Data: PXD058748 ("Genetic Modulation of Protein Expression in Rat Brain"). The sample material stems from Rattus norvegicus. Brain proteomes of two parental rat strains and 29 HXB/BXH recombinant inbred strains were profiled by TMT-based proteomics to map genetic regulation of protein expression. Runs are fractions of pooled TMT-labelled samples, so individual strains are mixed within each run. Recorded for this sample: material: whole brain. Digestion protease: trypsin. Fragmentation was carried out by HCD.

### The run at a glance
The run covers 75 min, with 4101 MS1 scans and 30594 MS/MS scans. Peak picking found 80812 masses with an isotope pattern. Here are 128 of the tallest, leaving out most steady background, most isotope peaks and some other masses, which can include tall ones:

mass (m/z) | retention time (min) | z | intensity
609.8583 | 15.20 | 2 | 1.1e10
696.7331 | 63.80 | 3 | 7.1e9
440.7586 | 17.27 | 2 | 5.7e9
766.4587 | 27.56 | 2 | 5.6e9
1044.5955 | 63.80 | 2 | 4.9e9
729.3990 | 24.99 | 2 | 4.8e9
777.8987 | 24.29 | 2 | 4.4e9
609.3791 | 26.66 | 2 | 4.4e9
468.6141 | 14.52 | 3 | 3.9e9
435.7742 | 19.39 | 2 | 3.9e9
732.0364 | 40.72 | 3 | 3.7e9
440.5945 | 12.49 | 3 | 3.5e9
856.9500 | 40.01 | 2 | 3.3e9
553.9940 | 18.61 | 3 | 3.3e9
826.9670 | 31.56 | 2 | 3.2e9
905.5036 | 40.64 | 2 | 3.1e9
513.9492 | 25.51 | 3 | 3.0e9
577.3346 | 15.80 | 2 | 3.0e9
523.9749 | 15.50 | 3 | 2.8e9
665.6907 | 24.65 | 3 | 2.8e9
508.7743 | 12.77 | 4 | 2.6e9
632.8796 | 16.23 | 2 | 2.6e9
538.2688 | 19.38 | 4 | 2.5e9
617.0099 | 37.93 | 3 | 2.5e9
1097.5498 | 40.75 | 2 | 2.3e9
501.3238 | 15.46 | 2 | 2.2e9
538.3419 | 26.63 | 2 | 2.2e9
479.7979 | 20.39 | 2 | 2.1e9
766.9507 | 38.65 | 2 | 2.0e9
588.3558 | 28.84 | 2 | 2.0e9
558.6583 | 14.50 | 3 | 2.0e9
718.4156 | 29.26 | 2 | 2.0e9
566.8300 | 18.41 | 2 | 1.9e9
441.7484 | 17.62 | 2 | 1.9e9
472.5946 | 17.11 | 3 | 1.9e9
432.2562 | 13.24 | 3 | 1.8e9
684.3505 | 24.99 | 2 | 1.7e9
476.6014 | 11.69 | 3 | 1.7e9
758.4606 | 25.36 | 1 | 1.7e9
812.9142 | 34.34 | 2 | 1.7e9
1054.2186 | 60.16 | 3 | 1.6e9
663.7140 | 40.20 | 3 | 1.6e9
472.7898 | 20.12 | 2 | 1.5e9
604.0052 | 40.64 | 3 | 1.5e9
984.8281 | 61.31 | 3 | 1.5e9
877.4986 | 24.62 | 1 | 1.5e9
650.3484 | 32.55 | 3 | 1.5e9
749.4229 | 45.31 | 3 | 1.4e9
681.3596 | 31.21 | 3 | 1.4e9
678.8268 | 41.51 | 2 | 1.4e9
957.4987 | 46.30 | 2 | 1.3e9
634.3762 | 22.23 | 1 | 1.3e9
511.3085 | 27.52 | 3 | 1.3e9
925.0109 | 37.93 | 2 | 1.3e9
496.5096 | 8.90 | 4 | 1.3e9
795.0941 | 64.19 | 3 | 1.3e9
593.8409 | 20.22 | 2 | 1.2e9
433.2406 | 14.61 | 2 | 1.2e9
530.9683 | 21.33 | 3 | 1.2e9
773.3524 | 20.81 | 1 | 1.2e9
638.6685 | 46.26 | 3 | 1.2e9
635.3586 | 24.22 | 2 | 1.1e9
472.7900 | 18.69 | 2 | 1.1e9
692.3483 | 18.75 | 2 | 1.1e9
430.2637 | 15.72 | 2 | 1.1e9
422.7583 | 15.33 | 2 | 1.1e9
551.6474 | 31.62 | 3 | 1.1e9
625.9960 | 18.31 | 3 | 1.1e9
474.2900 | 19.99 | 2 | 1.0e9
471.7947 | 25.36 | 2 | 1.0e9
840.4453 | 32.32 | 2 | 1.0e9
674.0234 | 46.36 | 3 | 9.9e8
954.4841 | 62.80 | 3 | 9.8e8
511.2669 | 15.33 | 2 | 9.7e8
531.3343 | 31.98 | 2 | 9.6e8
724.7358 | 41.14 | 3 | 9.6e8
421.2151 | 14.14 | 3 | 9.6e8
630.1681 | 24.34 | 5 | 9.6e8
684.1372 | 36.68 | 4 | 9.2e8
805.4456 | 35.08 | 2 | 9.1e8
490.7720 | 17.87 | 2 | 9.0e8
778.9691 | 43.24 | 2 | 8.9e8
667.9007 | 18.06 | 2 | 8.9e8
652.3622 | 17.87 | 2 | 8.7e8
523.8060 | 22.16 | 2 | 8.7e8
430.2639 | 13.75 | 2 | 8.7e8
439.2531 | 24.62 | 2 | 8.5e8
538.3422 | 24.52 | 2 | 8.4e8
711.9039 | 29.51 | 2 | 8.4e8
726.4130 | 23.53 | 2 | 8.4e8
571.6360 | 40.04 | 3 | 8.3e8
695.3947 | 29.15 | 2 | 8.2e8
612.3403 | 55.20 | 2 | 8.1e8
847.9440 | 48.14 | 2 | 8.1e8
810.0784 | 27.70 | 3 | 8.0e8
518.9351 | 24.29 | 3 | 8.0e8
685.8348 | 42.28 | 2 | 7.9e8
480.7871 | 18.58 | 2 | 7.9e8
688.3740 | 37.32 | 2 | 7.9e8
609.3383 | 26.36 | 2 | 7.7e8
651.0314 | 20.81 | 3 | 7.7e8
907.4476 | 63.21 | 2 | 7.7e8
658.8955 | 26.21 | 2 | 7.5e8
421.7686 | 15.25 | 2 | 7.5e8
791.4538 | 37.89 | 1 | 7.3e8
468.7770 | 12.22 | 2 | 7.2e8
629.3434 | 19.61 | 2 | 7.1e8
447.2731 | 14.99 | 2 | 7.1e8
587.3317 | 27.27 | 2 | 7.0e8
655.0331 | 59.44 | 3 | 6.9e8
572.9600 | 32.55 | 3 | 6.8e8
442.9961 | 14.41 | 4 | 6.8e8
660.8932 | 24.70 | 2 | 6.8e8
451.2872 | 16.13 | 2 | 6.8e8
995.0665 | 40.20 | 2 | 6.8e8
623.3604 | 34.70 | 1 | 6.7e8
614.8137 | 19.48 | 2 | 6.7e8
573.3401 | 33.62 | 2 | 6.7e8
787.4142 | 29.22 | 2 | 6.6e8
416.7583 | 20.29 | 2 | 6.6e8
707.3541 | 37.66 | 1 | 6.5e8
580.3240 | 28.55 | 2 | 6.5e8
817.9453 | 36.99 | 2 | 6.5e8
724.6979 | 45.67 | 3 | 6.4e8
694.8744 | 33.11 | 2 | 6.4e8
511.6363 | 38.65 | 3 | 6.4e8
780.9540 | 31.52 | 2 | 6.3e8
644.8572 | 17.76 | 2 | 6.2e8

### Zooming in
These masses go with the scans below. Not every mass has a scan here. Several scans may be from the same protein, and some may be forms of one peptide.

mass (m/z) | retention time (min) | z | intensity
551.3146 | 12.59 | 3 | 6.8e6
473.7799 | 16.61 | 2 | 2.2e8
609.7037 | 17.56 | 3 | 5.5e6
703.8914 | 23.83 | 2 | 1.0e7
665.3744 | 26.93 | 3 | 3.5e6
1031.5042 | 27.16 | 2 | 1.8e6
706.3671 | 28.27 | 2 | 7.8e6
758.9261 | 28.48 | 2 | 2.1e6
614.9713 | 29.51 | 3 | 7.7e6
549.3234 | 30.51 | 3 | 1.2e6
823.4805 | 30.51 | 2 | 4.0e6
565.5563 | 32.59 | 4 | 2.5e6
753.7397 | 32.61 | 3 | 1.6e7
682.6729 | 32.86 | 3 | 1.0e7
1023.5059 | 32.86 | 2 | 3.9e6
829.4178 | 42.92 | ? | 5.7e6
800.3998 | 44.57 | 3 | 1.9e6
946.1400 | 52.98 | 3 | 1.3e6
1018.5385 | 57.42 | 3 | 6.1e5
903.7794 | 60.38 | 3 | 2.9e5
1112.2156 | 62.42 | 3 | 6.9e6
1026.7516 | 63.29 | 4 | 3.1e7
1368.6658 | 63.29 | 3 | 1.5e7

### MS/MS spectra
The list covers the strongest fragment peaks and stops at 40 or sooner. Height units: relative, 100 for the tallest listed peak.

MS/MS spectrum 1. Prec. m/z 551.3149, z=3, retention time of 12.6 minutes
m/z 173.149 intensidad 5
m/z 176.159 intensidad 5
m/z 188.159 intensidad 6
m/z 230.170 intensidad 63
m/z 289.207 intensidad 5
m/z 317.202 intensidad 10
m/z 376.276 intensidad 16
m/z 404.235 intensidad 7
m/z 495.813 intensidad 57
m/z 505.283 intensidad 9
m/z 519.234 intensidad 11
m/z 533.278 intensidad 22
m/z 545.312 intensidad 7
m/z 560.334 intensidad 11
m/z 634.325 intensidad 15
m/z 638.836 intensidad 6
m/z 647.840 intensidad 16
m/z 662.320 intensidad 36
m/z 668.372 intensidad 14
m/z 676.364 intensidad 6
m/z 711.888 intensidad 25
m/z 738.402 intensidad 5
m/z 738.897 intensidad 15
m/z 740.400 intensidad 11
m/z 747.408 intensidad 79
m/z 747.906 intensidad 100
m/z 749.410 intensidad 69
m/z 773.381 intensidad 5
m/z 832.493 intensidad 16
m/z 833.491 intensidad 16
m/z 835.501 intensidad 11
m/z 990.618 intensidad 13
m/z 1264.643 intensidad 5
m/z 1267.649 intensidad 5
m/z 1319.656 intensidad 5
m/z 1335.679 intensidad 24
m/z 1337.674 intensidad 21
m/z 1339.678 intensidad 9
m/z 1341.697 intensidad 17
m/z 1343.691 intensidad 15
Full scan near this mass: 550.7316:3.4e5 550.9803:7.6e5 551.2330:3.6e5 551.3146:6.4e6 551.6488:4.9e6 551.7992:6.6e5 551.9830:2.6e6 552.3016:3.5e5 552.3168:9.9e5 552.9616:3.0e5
Proposed peptides:
* (tmt)-SSEEPC(cam)K(tmt)K(tmt) (firm)
Peak annotations: 230.170: cleaved tag; 289.207: a1; 317.202: b1; 376.276: y1; 404.235: b2; 495.813: y4^2; 505.283: a3; 533.278: b3; 545.312: precursor-H2O^3; 560.334: y5^2; 634.325: a4; 638.836: b7^2; 662.320: b4; 668.372: y7^2; 990.618: y4

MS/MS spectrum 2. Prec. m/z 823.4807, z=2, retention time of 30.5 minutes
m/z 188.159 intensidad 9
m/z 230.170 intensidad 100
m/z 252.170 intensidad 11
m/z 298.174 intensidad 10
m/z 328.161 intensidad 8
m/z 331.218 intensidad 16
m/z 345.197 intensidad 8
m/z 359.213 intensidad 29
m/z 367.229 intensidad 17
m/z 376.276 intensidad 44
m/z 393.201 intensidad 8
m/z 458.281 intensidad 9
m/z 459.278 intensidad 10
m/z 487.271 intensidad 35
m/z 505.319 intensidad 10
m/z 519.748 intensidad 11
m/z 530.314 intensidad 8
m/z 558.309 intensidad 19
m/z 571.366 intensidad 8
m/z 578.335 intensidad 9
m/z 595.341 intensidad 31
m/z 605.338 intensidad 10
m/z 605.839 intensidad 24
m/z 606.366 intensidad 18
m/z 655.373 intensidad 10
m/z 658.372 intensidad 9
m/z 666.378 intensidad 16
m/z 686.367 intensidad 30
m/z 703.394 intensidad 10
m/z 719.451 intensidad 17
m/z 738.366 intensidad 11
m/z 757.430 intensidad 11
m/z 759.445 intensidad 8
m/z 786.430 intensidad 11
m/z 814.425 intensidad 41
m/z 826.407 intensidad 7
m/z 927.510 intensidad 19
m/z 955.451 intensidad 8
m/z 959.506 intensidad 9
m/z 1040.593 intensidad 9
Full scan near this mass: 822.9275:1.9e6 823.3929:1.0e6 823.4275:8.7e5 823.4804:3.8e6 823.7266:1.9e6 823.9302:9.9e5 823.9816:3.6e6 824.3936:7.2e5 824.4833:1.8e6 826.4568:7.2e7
Proposed peptides:
* (tmt)-EQAQQILTEK(tmt) (firm)
Peak annotations: 230.170: cleaved tag; 328.161: int. QAQ; 331.218: a1; 359.213: b1; 376.276: y1; 459.278: a2; 487.271: b2; 505.319: y2; 530.314: a3; 558.309: b3; 606.366: y3; 658.372: a4; 686.367: b4; 719.451: y4; 786.430: a5; 814.425: b5; 927.510: b6; 1040.593: b7
Another precursor seems to contribute: (tmt)-HLDAC(cam)ETM(ox)GNATAIC(cam)SDK(tmt) (3+, m/z 823.39): 578.335: y3; 595.341: b3; 666.378: b4; 738.366: y4; 826.407: b5; 955.451: b6

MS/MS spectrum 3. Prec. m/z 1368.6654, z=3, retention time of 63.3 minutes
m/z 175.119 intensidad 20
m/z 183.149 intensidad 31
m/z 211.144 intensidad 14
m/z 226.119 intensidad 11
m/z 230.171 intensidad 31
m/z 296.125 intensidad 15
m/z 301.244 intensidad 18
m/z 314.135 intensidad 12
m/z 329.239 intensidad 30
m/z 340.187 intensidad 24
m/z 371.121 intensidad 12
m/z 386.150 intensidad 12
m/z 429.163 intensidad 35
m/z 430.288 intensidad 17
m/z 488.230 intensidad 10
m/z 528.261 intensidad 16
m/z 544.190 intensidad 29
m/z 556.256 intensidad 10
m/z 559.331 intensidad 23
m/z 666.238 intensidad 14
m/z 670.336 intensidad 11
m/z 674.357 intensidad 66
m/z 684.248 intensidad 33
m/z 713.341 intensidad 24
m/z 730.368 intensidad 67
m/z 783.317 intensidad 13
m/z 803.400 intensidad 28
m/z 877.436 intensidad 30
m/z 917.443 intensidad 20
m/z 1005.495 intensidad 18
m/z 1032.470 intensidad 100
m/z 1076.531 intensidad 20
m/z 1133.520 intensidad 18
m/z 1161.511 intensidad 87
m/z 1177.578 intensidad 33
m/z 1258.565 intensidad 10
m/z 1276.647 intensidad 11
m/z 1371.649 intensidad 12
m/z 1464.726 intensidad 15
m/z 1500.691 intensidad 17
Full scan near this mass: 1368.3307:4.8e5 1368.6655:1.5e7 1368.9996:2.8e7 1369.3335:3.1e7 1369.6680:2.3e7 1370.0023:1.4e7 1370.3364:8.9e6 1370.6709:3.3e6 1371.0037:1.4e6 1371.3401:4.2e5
Proposed peptides:
* (tmt)-VTEDENDEPIEIPSEDDGTVLLSTVTAQFPGAC(cam)GLR (firm)
Peak annotations: 175.119: y1; 183.149: int. PI-CO; 211.144: int. PI; 226.119: int. PGA; 230.171: cleaved tag; 296.125: int. PSE-H2O; 301.244: a1; 314.135: int. PSE; 329.239: b1; 340.187: int. EPI; 386.150: int. PGAC(cam); 429.163: int. PSED; 430.288: b2; 488.230: y4-NH3; 544.190: int. PSEDD; 556.256: int. PGAC(cam)GL; 559.331: b3; 674.357: b4; 713.341: y7-NH3; 730.368: y7; 803.400: b5; 877.436: y8; 917.443: b6; 1005.495: y9; 1032.470: b7; 1076.531: y10; 1133.520: a8; 1161.511: b8; 1177.578: y11; 1258.565: b9; 1276.647: y12; 1371.649: b10; 1464.726: y14; 1500.691: b11

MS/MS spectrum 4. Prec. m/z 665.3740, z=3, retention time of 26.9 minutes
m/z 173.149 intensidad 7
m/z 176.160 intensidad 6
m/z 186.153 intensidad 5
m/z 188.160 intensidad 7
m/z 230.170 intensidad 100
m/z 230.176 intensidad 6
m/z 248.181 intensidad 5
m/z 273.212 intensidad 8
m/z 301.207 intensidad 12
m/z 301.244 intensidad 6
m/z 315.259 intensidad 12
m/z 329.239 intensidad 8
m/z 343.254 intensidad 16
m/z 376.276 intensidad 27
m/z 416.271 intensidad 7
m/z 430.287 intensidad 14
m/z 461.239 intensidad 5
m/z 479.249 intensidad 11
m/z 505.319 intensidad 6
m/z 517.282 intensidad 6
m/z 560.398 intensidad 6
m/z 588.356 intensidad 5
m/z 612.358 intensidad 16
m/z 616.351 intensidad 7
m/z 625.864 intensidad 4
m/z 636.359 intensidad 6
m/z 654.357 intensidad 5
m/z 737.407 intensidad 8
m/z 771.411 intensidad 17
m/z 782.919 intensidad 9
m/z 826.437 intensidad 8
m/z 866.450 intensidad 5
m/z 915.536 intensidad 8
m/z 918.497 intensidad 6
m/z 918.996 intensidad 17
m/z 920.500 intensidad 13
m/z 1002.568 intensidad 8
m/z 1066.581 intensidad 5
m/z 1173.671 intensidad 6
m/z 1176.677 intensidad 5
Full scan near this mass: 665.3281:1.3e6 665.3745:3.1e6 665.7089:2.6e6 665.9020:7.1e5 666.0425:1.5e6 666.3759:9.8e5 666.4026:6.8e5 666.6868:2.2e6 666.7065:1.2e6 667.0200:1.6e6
Proposed peptides:
* (tmt)-LSPEDK(tmt)ETMEK(tmt) (firm)
Peak annotations: 230.170: cleaved tag; 315.259: a1; 343.254: b1; 376.276: y1; 430.287: b2; 505.319: y2; 588.356: int. K(tmt)ET; 612.358: y6^2; 636.359: y3; 737.407: y4; 771.411: b5; 782.919: y9^2; 826.437: y10^2; 866.450: y5

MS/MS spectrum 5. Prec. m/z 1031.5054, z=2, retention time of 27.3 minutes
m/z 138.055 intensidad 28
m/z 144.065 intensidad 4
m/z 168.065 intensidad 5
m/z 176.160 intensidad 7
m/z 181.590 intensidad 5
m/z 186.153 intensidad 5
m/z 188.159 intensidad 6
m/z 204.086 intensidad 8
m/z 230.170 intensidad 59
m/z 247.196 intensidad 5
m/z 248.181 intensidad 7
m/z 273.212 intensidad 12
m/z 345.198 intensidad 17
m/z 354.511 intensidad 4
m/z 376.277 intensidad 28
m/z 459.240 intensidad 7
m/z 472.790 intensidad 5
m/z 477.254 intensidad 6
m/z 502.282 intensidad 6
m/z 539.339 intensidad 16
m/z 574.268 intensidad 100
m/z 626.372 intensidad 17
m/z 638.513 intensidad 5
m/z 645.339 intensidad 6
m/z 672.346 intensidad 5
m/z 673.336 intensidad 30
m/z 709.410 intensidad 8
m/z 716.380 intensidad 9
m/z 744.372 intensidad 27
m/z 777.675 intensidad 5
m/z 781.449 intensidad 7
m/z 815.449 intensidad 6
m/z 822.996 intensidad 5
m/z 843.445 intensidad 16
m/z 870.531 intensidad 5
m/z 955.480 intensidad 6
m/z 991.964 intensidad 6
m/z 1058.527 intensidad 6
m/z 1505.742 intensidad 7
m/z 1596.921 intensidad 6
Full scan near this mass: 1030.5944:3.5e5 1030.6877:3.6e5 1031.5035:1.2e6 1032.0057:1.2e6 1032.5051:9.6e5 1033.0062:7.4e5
Proposed peptides:
* (tmt)-DNDVAVTNC(cam)AM(ox)SYK(tmt) (firm)
Peak annotations: 230.170: cleaved tag; 345.198: b1; 376.277: y1; 459.240: b2; 539.339: y2; 574.268: b3; 626.372: y3; 645.339: a4; 673.336: b4; 709.410: y4-CH4SO; 716.380: a5; 744.372: b5; 815.449: a6; 843.445: b6; 1058.527: b8

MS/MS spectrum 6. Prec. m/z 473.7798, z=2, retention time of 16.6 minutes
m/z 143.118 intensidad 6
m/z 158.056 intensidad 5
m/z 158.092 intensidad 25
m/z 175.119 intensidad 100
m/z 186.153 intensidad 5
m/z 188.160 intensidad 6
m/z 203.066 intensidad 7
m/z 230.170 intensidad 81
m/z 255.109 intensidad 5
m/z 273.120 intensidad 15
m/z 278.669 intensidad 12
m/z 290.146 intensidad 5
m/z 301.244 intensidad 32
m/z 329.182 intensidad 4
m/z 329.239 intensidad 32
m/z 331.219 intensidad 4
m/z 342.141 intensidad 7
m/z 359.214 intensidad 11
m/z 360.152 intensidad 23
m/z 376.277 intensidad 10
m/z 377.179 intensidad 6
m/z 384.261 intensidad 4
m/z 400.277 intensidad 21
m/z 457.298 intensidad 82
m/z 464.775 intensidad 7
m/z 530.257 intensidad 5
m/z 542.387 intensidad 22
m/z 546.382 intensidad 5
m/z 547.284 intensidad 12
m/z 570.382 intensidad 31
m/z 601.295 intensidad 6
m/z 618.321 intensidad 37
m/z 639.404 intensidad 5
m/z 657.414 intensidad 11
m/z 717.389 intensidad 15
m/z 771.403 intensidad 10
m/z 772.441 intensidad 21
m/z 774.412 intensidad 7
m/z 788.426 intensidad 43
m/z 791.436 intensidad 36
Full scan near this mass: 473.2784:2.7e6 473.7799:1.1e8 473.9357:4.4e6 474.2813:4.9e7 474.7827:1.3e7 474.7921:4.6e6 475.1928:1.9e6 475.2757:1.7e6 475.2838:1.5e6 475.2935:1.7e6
Proposed peptides:
* (tmt)-VAGISDR (firm)
Peak annotations: 158.092: y1-NH3; 175.119: y1; 203.066: int. SD; 230.170: cleaved tag; 273.120: y2-NH3; 290.146: y2; 301.244: a1; 329.182: int. AGIS; 329.239: b1; 360.152: y3-NH3; 377.179: y3; 400.277: b2; 457.298: b3; 464.775: precursor-H2O^2; 530.257: y5-NH3; 542.387: a4; 547.284: y5; 570.382: b4; 601.295: y6-NH3; 618.321: y6; 639.404: b5-H2O; 657.414: b5; 772.441: b6

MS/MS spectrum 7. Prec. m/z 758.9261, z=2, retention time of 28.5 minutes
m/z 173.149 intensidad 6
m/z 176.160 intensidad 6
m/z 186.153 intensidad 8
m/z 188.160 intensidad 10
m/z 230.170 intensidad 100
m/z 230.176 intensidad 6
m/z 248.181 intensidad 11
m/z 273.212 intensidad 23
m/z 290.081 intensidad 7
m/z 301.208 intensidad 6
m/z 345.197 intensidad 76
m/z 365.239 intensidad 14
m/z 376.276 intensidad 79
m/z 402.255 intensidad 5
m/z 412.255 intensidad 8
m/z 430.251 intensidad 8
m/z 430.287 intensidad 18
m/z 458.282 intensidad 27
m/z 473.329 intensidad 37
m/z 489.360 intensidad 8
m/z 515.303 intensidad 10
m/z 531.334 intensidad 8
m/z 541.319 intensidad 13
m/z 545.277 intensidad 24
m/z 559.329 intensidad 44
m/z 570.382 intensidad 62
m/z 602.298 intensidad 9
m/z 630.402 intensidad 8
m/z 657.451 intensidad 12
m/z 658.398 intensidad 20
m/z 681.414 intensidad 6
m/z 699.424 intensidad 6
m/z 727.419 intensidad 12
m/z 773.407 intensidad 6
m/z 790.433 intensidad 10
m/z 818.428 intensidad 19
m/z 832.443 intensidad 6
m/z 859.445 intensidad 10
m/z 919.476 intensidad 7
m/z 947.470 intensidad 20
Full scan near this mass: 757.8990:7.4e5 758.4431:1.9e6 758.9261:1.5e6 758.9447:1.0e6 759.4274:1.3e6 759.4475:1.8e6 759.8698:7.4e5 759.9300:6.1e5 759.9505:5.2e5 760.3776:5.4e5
Proposed peptides:
* (tmt)-DITVC(cam)EPPK(tmt) (tentative)
* (tmt)-DLTVC(cam)EPPK(tmt) (tentative)
Peak annotations (best match): 230.170: cleaved tag; 290.081: int. C(cam)E; 345.197: b1; 376.276: y1; 430.287: a2; 458.282: b2; 473.329: y2; 531.334: a3; 541.319: b3-H2O; 559.329: b3; 570.382: y3; 630.402: a4; 658.398: b4; 681.414: y4-H2O; 699.424: y4; 790.433: a5; 818.428: b5; 919.476: a6; 947.470: b6

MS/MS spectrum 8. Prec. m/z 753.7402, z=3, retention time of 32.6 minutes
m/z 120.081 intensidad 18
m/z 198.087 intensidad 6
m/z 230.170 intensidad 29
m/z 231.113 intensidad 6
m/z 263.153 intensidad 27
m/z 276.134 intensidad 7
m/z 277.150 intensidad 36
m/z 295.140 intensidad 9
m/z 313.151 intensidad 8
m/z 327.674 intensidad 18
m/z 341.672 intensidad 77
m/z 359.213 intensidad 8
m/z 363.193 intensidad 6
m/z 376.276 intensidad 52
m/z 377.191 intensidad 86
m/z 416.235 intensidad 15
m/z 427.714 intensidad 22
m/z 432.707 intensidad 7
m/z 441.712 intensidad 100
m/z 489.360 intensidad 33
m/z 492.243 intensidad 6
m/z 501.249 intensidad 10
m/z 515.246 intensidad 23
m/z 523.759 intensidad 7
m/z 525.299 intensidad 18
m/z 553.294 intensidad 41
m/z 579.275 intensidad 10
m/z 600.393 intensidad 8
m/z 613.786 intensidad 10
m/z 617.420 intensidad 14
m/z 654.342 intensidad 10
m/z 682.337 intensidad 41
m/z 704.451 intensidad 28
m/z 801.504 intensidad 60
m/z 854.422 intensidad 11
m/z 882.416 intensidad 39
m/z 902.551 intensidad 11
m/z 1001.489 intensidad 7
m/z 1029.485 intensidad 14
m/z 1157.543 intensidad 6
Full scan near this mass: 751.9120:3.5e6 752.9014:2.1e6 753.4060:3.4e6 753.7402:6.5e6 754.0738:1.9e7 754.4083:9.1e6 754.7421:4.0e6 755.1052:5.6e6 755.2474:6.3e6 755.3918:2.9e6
Proposed peptides:
* (tmt)-EGHEAEFQSLTPSQIK(tmt) (firm)
Peak annotations: 120.081: Imm-F; 230.170: cleaved tag; 276.134: int. FQ; 277.150: b3^2; 295.140: int. PSQ-H2O; 313.151: int. PSQ; 341.672: b4^2; 359.213: b1; 376.276: y1; 377.191: b5^2; 416.235: b2; 432.707: b6-H2O^2; 441.712: b6^2; 489.360: y2; 515.246: b7^2; 525.299: a3; 553.294: b3; 579.275: b8^2; 600.393: y3-NH3; 613.786: b9-H2O^2; 617.420: y3; 654.342: a4; 682.337: b4; 704.451: y4; 801.504: y5; 854.422: a6; 882.416: b6; 902.551: y6; 1001.489: a7; 1029.485: b7; 1157.543: b8

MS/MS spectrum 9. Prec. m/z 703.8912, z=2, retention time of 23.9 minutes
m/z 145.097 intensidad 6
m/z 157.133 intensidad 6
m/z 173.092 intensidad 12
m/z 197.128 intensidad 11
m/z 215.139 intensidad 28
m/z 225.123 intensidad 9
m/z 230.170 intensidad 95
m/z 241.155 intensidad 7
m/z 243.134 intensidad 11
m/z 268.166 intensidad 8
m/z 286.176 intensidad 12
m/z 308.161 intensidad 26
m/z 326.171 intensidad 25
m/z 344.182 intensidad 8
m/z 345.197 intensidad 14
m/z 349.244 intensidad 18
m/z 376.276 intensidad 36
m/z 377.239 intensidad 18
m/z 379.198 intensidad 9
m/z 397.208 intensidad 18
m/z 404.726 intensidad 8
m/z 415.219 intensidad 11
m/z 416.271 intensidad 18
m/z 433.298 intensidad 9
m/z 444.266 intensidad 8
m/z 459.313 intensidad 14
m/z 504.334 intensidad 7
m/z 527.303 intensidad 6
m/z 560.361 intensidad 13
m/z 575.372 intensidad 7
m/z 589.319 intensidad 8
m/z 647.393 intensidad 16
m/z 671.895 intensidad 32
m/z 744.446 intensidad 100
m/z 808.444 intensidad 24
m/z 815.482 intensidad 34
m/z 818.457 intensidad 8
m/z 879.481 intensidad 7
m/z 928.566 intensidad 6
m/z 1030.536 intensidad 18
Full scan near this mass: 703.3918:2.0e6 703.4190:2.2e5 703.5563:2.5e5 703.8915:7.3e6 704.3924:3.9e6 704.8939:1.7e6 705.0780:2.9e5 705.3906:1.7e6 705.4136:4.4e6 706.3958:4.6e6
Proposed peptides:
* (tmt)-FPDDQAQK(tmt) (firm)
Peak annotations: 230.170: cleaved tag; 349.244: a1; 376.276: y1; 377.239: b1; 504.334: y2; 575.372: y3; 589.319: b3; 818.457: y5; 1030.536: y7

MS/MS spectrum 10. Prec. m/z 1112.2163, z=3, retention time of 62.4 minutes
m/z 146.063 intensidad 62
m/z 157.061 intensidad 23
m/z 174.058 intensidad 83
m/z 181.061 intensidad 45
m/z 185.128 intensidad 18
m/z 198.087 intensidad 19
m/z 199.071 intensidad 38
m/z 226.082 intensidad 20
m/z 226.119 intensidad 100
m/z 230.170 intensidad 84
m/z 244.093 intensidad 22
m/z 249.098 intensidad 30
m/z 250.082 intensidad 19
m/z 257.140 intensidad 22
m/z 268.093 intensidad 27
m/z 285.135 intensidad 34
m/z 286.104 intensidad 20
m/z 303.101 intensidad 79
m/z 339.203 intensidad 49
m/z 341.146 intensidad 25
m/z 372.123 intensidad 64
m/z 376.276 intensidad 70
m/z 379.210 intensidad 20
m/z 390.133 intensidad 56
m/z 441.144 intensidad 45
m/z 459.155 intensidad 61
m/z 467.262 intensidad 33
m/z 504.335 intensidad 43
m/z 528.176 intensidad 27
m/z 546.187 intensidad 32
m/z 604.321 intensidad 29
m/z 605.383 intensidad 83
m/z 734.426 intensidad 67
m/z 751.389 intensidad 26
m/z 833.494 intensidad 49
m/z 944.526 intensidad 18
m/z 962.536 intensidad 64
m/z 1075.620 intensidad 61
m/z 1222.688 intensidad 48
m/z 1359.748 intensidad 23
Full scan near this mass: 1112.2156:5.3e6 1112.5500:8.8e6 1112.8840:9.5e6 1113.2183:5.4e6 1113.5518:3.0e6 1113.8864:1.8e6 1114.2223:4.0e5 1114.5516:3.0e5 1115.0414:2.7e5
Proposed peptides:
* (ac)-MESSSSSSGSALAAVDPQLQHFIEVETQK(tmt) (good)
Peak annotations: 146.063: a1; 174.058: b1; 185.128: int. AL; 226.119: int. PQ; 230.170: cleaved tag; 257.140: int. HF-CO; 285.135: int. HF; 303.101: b2; 339.203: int. PQL; 341.146: int. DPQ; 372.123: b3-H2O; 376.276: y1; 379.210: int. LQH; 390.133: b3; 459.155: b4-H2O; 467.262: int. PQLQ; 504.335: y2; 546.187: b5-H2O; 604.321: int. PQLQH; 605.383: y3; 734.426: y4; 751.389: int. PQLQHF; 833.494: y5; 944.526: y6-H2O; 962.536: y6; 1075.620: y7; 1222.688: y8; 1359.748: y9

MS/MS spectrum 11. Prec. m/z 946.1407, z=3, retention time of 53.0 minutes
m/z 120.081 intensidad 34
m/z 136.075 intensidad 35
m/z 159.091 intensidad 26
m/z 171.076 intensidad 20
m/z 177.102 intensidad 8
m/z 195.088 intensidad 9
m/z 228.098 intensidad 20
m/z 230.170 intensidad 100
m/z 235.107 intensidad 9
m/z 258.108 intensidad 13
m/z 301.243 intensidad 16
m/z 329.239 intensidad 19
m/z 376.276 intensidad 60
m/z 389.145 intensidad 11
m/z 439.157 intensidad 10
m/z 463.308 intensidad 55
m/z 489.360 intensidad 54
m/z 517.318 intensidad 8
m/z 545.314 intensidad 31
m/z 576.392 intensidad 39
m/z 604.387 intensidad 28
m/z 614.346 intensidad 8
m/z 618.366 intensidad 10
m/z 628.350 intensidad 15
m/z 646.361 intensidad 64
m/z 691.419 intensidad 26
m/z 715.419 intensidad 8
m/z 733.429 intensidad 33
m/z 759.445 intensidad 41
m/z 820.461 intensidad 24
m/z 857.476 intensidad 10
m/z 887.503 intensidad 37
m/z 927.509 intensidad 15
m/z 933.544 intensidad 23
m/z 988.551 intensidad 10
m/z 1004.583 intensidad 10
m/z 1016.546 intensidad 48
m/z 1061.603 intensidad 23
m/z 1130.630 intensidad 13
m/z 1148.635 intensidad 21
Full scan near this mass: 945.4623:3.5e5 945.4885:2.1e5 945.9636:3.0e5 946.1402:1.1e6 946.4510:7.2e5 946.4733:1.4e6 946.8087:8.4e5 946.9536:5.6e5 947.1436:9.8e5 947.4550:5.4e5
Proposed peptides:
* (tmt)-VSETLQEIYNSDWDGHEDLK(tmt) (firm)
Peak annotations: 136.075: Imm-Y; 159.091: Imm-W; 195.088: int. GH; 230.170: cleaved tag; 258.108: int. QE; 301.243: a1; 329.239: b1; 376.276: y1; 389.145: int. SDW; 439.157: int. DGHE; 489.360: y2; 517.318: a3; 545.314: b3; 604.387: y3; 618.366: a4; 628.350: b4-H2O; 646.361: b4; 715.419: y4-H2O; 733.429: y4; 759.445: b5; 887.503: b6; 927.509: y6; 988.551: a7; 1016.546: b7

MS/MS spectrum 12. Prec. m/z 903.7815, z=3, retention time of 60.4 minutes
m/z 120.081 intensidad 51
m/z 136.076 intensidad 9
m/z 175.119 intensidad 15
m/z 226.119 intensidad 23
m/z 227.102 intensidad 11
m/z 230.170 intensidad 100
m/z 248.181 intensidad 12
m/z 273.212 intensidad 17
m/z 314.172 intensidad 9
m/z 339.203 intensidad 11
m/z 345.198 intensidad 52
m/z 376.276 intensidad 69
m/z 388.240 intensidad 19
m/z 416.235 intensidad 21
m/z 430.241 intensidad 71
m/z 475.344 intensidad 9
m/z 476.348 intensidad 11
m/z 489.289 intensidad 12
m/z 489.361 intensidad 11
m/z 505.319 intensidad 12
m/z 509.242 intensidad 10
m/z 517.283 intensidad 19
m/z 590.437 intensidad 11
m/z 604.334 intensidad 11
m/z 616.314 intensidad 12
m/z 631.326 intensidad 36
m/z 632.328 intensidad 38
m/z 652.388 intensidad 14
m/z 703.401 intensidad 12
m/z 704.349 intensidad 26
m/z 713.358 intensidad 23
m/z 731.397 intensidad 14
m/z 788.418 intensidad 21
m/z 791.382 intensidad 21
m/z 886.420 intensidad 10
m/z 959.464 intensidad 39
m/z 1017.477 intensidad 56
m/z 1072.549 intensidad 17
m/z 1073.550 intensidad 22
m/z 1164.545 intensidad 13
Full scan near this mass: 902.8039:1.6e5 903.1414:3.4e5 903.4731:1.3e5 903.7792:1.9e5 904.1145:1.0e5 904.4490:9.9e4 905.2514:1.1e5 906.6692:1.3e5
Proposed peptides:
* (tmt)-EVMDSPEFVAIVAYTDPADPSAR (good)
Peak annotations: 120.081: Imm-F; 136.076: Imm-Y; 175.119: y1; 230.170: cleaved tag; 430.241: y4; 704.349: b4; 713.358: y7; 791.382: b5; 1017.477: b7; 1164.545: b8
Another precursor seems to contribute: (tmt)-QEESQAGIIPQLC(cam)EELFEK(tmt) (3+, m/z 902.81): 376.276: y1; 505.319: y2; 616.314: b3; 652.388: y3; 959.464: b7; 1072.549: b8

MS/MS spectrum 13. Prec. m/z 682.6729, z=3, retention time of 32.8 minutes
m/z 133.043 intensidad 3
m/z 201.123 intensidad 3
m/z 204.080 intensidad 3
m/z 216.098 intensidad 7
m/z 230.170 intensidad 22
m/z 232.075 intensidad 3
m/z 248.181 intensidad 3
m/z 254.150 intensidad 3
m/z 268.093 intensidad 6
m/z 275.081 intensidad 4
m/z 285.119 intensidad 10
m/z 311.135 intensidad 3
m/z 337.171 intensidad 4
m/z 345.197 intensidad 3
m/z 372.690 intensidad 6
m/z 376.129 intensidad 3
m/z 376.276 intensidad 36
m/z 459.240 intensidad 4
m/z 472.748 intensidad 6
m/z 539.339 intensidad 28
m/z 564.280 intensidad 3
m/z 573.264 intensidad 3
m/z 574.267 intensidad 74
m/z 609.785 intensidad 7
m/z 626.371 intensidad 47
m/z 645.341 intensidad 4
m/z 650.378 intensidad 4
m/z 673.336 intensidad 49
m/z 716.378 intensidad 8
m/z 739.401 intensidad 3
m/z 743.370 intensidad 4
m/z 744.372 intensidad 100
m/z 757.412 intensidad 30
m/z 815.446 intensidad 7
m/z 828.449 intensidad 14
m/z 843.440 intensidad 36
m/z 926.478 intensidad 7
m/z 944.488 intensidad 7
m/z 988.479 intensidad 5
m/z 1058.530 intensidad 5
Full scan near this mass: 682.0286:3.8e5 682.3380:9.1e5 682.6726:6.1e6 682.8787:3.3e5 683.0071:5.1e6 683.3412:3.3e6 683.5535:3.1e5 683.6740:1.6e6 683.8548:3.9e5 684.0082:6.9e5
Against scan 5, the neutral mass is about 16.00 Da lighter. Shared peaks include that scan's b3, b4, b5, b6, b8, y1, y2 and y3.
Proposed peptides:
* (tmt)-DNDVAVTNC(cam)AMSYK(tmt) (firm)
Peak annotations: 133.043: Imm-C(cam); 201.123: int. VT; 204.080: int. C(cam)A-CO; 216.098: int. TN; 230.170: cleaved tag; 232.075: int. C(cam)A; 275.081: int. NC(cam); 345.197: b1; 376.129: int. TNC(cam); 376.276: y1; 459.240: b2; 539.339: y2; 574.267: b3; 626.371: y3; 645.341: a4; 673.336: b4; 716.378: a5; 739.401: y4-H2O; 744.372: b5; 757.412: y4; 815.446: a6; 828.449: y5; 843.440: b6; 926.478: b7-H2O; 944.488: b7; 988.479: y6; 1058.530: b8

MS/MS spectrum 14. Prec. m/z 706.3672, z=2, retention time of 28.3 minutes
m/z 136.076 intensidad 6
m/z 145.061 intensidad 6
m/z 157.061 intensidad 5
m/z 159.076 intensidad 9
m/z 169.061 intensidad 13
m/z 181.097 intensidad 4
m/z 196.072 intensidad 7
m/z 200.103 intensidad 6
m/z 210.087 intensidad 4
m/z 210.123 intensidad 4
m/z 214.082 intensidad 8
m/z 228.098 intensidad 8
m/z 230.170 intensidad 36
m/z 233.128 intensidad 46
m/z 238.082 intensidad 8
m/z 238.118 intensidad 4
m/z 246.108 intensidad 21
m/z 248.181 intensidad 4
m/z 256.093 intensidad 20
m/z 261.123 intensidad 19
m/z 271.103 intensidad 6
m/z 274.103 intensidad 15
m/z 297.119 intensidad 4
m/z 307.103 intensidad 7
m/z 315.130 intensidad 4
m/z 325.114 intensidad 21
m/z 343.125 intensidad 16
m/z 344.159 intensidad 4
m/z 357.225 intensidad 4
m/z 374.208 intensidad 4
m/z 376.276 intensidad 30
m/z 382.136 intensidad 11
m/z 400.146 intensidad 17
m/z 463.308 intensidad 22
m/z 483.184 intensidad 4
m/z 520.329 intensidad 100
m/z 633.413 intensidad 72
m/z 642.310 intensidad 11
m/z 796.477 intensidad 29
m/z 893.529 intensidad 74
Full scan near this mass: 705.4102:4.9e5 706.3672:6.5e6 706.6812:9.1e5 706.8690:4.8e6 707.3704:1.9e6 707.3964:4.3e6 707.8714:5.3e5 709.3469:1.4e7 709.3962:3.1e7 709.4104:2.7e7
Proposed peptides:
* (ac)-SGSSGTPYLGSK(tmt) (firm)
Peak annotations: 136.076: Imm-Y; 145.061: int. GS; 159.076: a2; 169.061: b2-H2O; 230.170: cleaved tag; 233.128: int. PY-CO; 246.108: a3; 256.093: b3-H2O; 261.123: int. PY; 274.103: b3; 343.125: b4-H2O; 374.208: int. PYL; 376.276: y1; 400.146: b5-H2O; 463.308: y2; 520.329: y3; 633.413: y4; 796.477: y5; 893.529: y6

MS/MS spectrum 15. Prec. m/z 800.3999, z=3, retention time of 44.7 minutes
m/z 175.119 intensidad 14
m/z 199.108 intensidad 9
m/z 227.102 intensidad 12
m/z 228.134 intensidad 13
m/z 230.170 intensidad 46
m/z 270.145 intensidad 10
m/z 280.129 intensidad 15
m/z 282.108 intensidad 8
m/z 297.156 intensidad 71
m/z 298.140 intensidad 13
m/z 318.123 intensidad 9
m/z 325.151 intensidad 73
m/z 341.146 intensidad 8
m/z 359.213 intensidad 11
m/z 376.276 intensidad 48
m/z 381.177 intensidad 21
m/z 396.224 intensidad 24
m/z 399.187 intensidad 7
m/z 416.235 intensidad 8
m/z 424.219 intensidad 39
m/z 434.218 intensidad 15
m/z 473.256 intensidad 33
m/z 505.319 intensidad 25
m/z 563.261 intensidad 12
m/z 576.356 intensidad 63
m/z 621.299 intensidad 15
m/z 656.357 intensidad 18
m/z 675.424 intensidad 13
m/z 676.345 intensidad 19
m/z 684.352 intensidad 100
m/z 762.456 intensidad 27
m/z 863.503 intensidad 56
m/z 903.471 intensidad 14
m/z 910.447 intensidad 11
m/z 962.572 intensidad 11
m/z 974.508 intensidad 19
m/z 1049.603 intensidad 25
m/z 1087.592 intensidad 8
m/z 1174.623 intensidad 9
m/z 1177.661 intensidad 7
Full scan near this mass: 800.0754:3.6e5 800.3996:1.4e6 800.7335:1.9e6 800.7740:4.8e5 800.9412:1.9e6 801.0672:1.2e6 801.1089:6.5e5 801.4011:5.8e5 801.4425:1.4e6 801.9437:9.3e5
Proposed peptides:
* (tmt)-EGGPNPENNSSLANILEVC(cam)R (firm)
Peak annotations: 175.119: y1; 230.170: cleaved tag; 318.123: y2-NH3; 341.146: int. NPE; 359.213: b1; 416.235: b2; 434.218: y3; 473.256: b3; 563.261: y4; 656.357: a5; 676.345: y5; 684.352: b5; 903.471: y7; 910.447: b7; 974.508: y8; 1087.592: y9; 1174.623: y10

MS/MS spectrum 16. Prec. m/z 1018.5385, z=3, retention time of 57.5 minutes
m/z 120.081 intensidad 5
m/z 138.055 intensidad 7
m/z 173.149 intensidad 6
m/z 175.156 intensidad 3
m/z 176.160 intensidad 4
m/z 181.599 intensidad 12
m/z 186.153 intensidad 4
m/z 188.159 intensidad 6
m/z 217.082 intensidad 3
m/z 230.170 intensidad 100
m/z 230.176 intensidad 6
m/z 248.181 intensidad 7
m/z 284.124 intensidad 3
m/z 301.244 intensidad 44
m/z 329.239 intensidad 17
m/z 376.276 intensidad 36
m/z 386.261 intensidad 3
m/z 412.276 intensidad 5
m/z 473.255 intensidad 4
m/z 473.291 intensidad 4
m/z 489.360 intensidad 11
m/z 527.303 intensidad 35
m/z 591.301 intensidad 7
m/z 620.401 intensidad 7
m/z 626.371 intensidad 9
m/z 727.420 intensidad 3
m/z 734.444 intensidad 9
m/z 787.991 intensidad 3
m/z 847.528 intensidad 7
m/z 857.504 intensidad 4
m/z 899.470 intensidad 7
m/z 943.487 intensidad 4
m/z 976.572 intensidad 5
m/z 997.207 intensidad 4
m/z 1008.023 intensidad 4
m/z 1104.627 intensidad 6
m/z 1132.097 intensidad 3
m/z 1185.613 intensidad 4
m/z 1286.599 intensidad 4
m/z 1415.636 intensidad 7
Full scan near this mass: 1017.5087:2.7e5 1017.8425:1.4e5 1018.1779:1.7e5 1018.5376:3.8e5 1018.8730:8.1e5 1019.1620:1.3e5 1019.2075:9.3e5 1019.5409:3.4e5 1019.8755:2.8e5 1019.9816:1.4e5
Proposed peptides:
* (tmt)-VM(ox)DVTGDEEEEIK(tmt)QEINMLK(tmt) (firm)
Peak annotations: 230.170: cleaved tag; 301.244: a1; 329.239: b1; 376.276: y1; 412.276: b2-CH4SO; 489.360: y2; 527.303: b3-CH4SO; 591.301: b3; 620.401: y3; 626.371: b4-CH4SO; 727.420: b5-CH4SO; 734.444: y4; 787.991: y9^2; 847.528: y5; 899.470: b7-CH4SO; 976.572: y6; 997.207: precursor-CH4SO^3; 1104.627: y7; 1132.097: y15^2; 1286.599: b10-CH4SO; 1415.636: b11-CH4SO

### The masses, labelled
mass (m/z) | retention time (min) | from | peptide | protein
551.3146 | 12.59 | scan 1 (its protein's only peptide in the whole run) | (tmt)-SSEEPC(cam)K(tmt)K(tmt) | Mlc1 (rests on one peptide)
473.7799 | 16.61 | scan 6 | (tmt)-VAGISDR | Tnr
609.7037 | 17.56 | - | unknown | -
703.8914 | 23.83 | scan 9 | (tmt)-FPDDQAQK(tmt) | Golga4
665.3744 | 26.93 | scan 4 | (tmt)-LSPEDK(tmt)ETMEK(tmt) | Hspa5
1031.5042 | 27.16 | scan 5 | (tmt)-DNDVAVTNC(cam)AM(ox)SYK(tmt) | Tnr
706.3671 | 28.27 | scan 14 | (ac)-SGSSGTPYLGSK(tmt) | Lsm14b
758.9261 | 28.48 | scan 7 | (tmt)-DITVC(cam)EPPK(tmt) (I or L uncertain) | Lsm14b
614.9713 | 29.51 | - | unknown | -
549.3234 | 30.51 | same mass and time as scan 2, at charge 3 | (tmt)-EQAQQILTEK(tmt) | Golga4
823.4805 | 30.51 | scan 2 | (tmt)-EQAQQILTEK(tmt) | Golga4
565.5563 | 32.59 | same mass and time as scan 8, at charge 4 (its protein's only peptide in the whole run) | (tmt)-EGHEAEFQSLTPSQIK(tmt) | C19h1orf198 (rests on one peptide)
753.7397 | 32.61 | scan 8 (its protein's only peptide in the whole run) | (tmt)-EGHEAEFQSLTPSQIK(tmt) | C19h1orf198 (rests on one peptide)
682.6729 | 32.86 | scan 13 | (tmt)-DNDVAVTNC(cam)AMSYK(tmt) | Tnr
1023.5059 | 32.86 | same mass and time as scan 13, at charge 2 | (tmt)-DNDVAVTNC(cam)AMSYK(tmt) | Tnr
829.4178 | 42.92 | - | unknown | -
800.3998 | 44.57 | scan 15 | (tmt)-EGGPNPENNSSLANILEVC(cam)R | Taco1
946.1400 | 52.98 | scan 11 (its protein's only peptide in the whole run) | (tmt)-VSETLQEIYNSDWDGHEDLK(tmt) | Bin2 (rests on one peptide)
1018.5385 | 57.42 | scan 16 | (tmt)-VM(ox)DVTGDEEEEIK(tmt)QEINMLK(tmt) | a variant or close relative of Mink1
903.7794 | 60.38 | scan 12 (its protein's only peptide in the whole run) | (tmt)-EVMDSPEFVAIVAYTDPADPSAR | Pnma8b (rests on one peptide)
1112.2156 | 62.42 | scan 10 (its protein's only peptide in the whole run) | (ac)-MESSSSSSGSALAAVDPQLQHFIEVETQK(tmt) | Timm8a (rests on one peptide)
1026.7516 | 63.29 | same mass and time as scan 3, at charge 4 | (tmt)-VTEDENDEPIEIPSEDDGTVLLSTVTAQFPGAC(cam)GLR | Tardbp
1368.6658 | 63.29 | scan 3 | (tmt)-VTEDENDEPIEIPSEDDGTVLLSTVTAQFPGAC(cam)GLR | Tardbp

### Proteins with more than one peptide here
- Scans 2 and 9: 2 peptides of Golgin subfamily A member 4 (Golga4, Q5U4E6). These scans cover residues 942-951 and 2235-2242 of its 2259 residues.
- Scans 5, 6 and 13: 2 peptides of Tenascin-R (Tnr, Q05546). These scans cover residues 334-340 and 1280-1293 of its 1356 residues.
- Scans 7 and 14: 2 peptides of LSM family member 14B (Lsm14b, A0A0G2JZY0). These scans cover residues 95-106 and 169-177 of its 517 residues.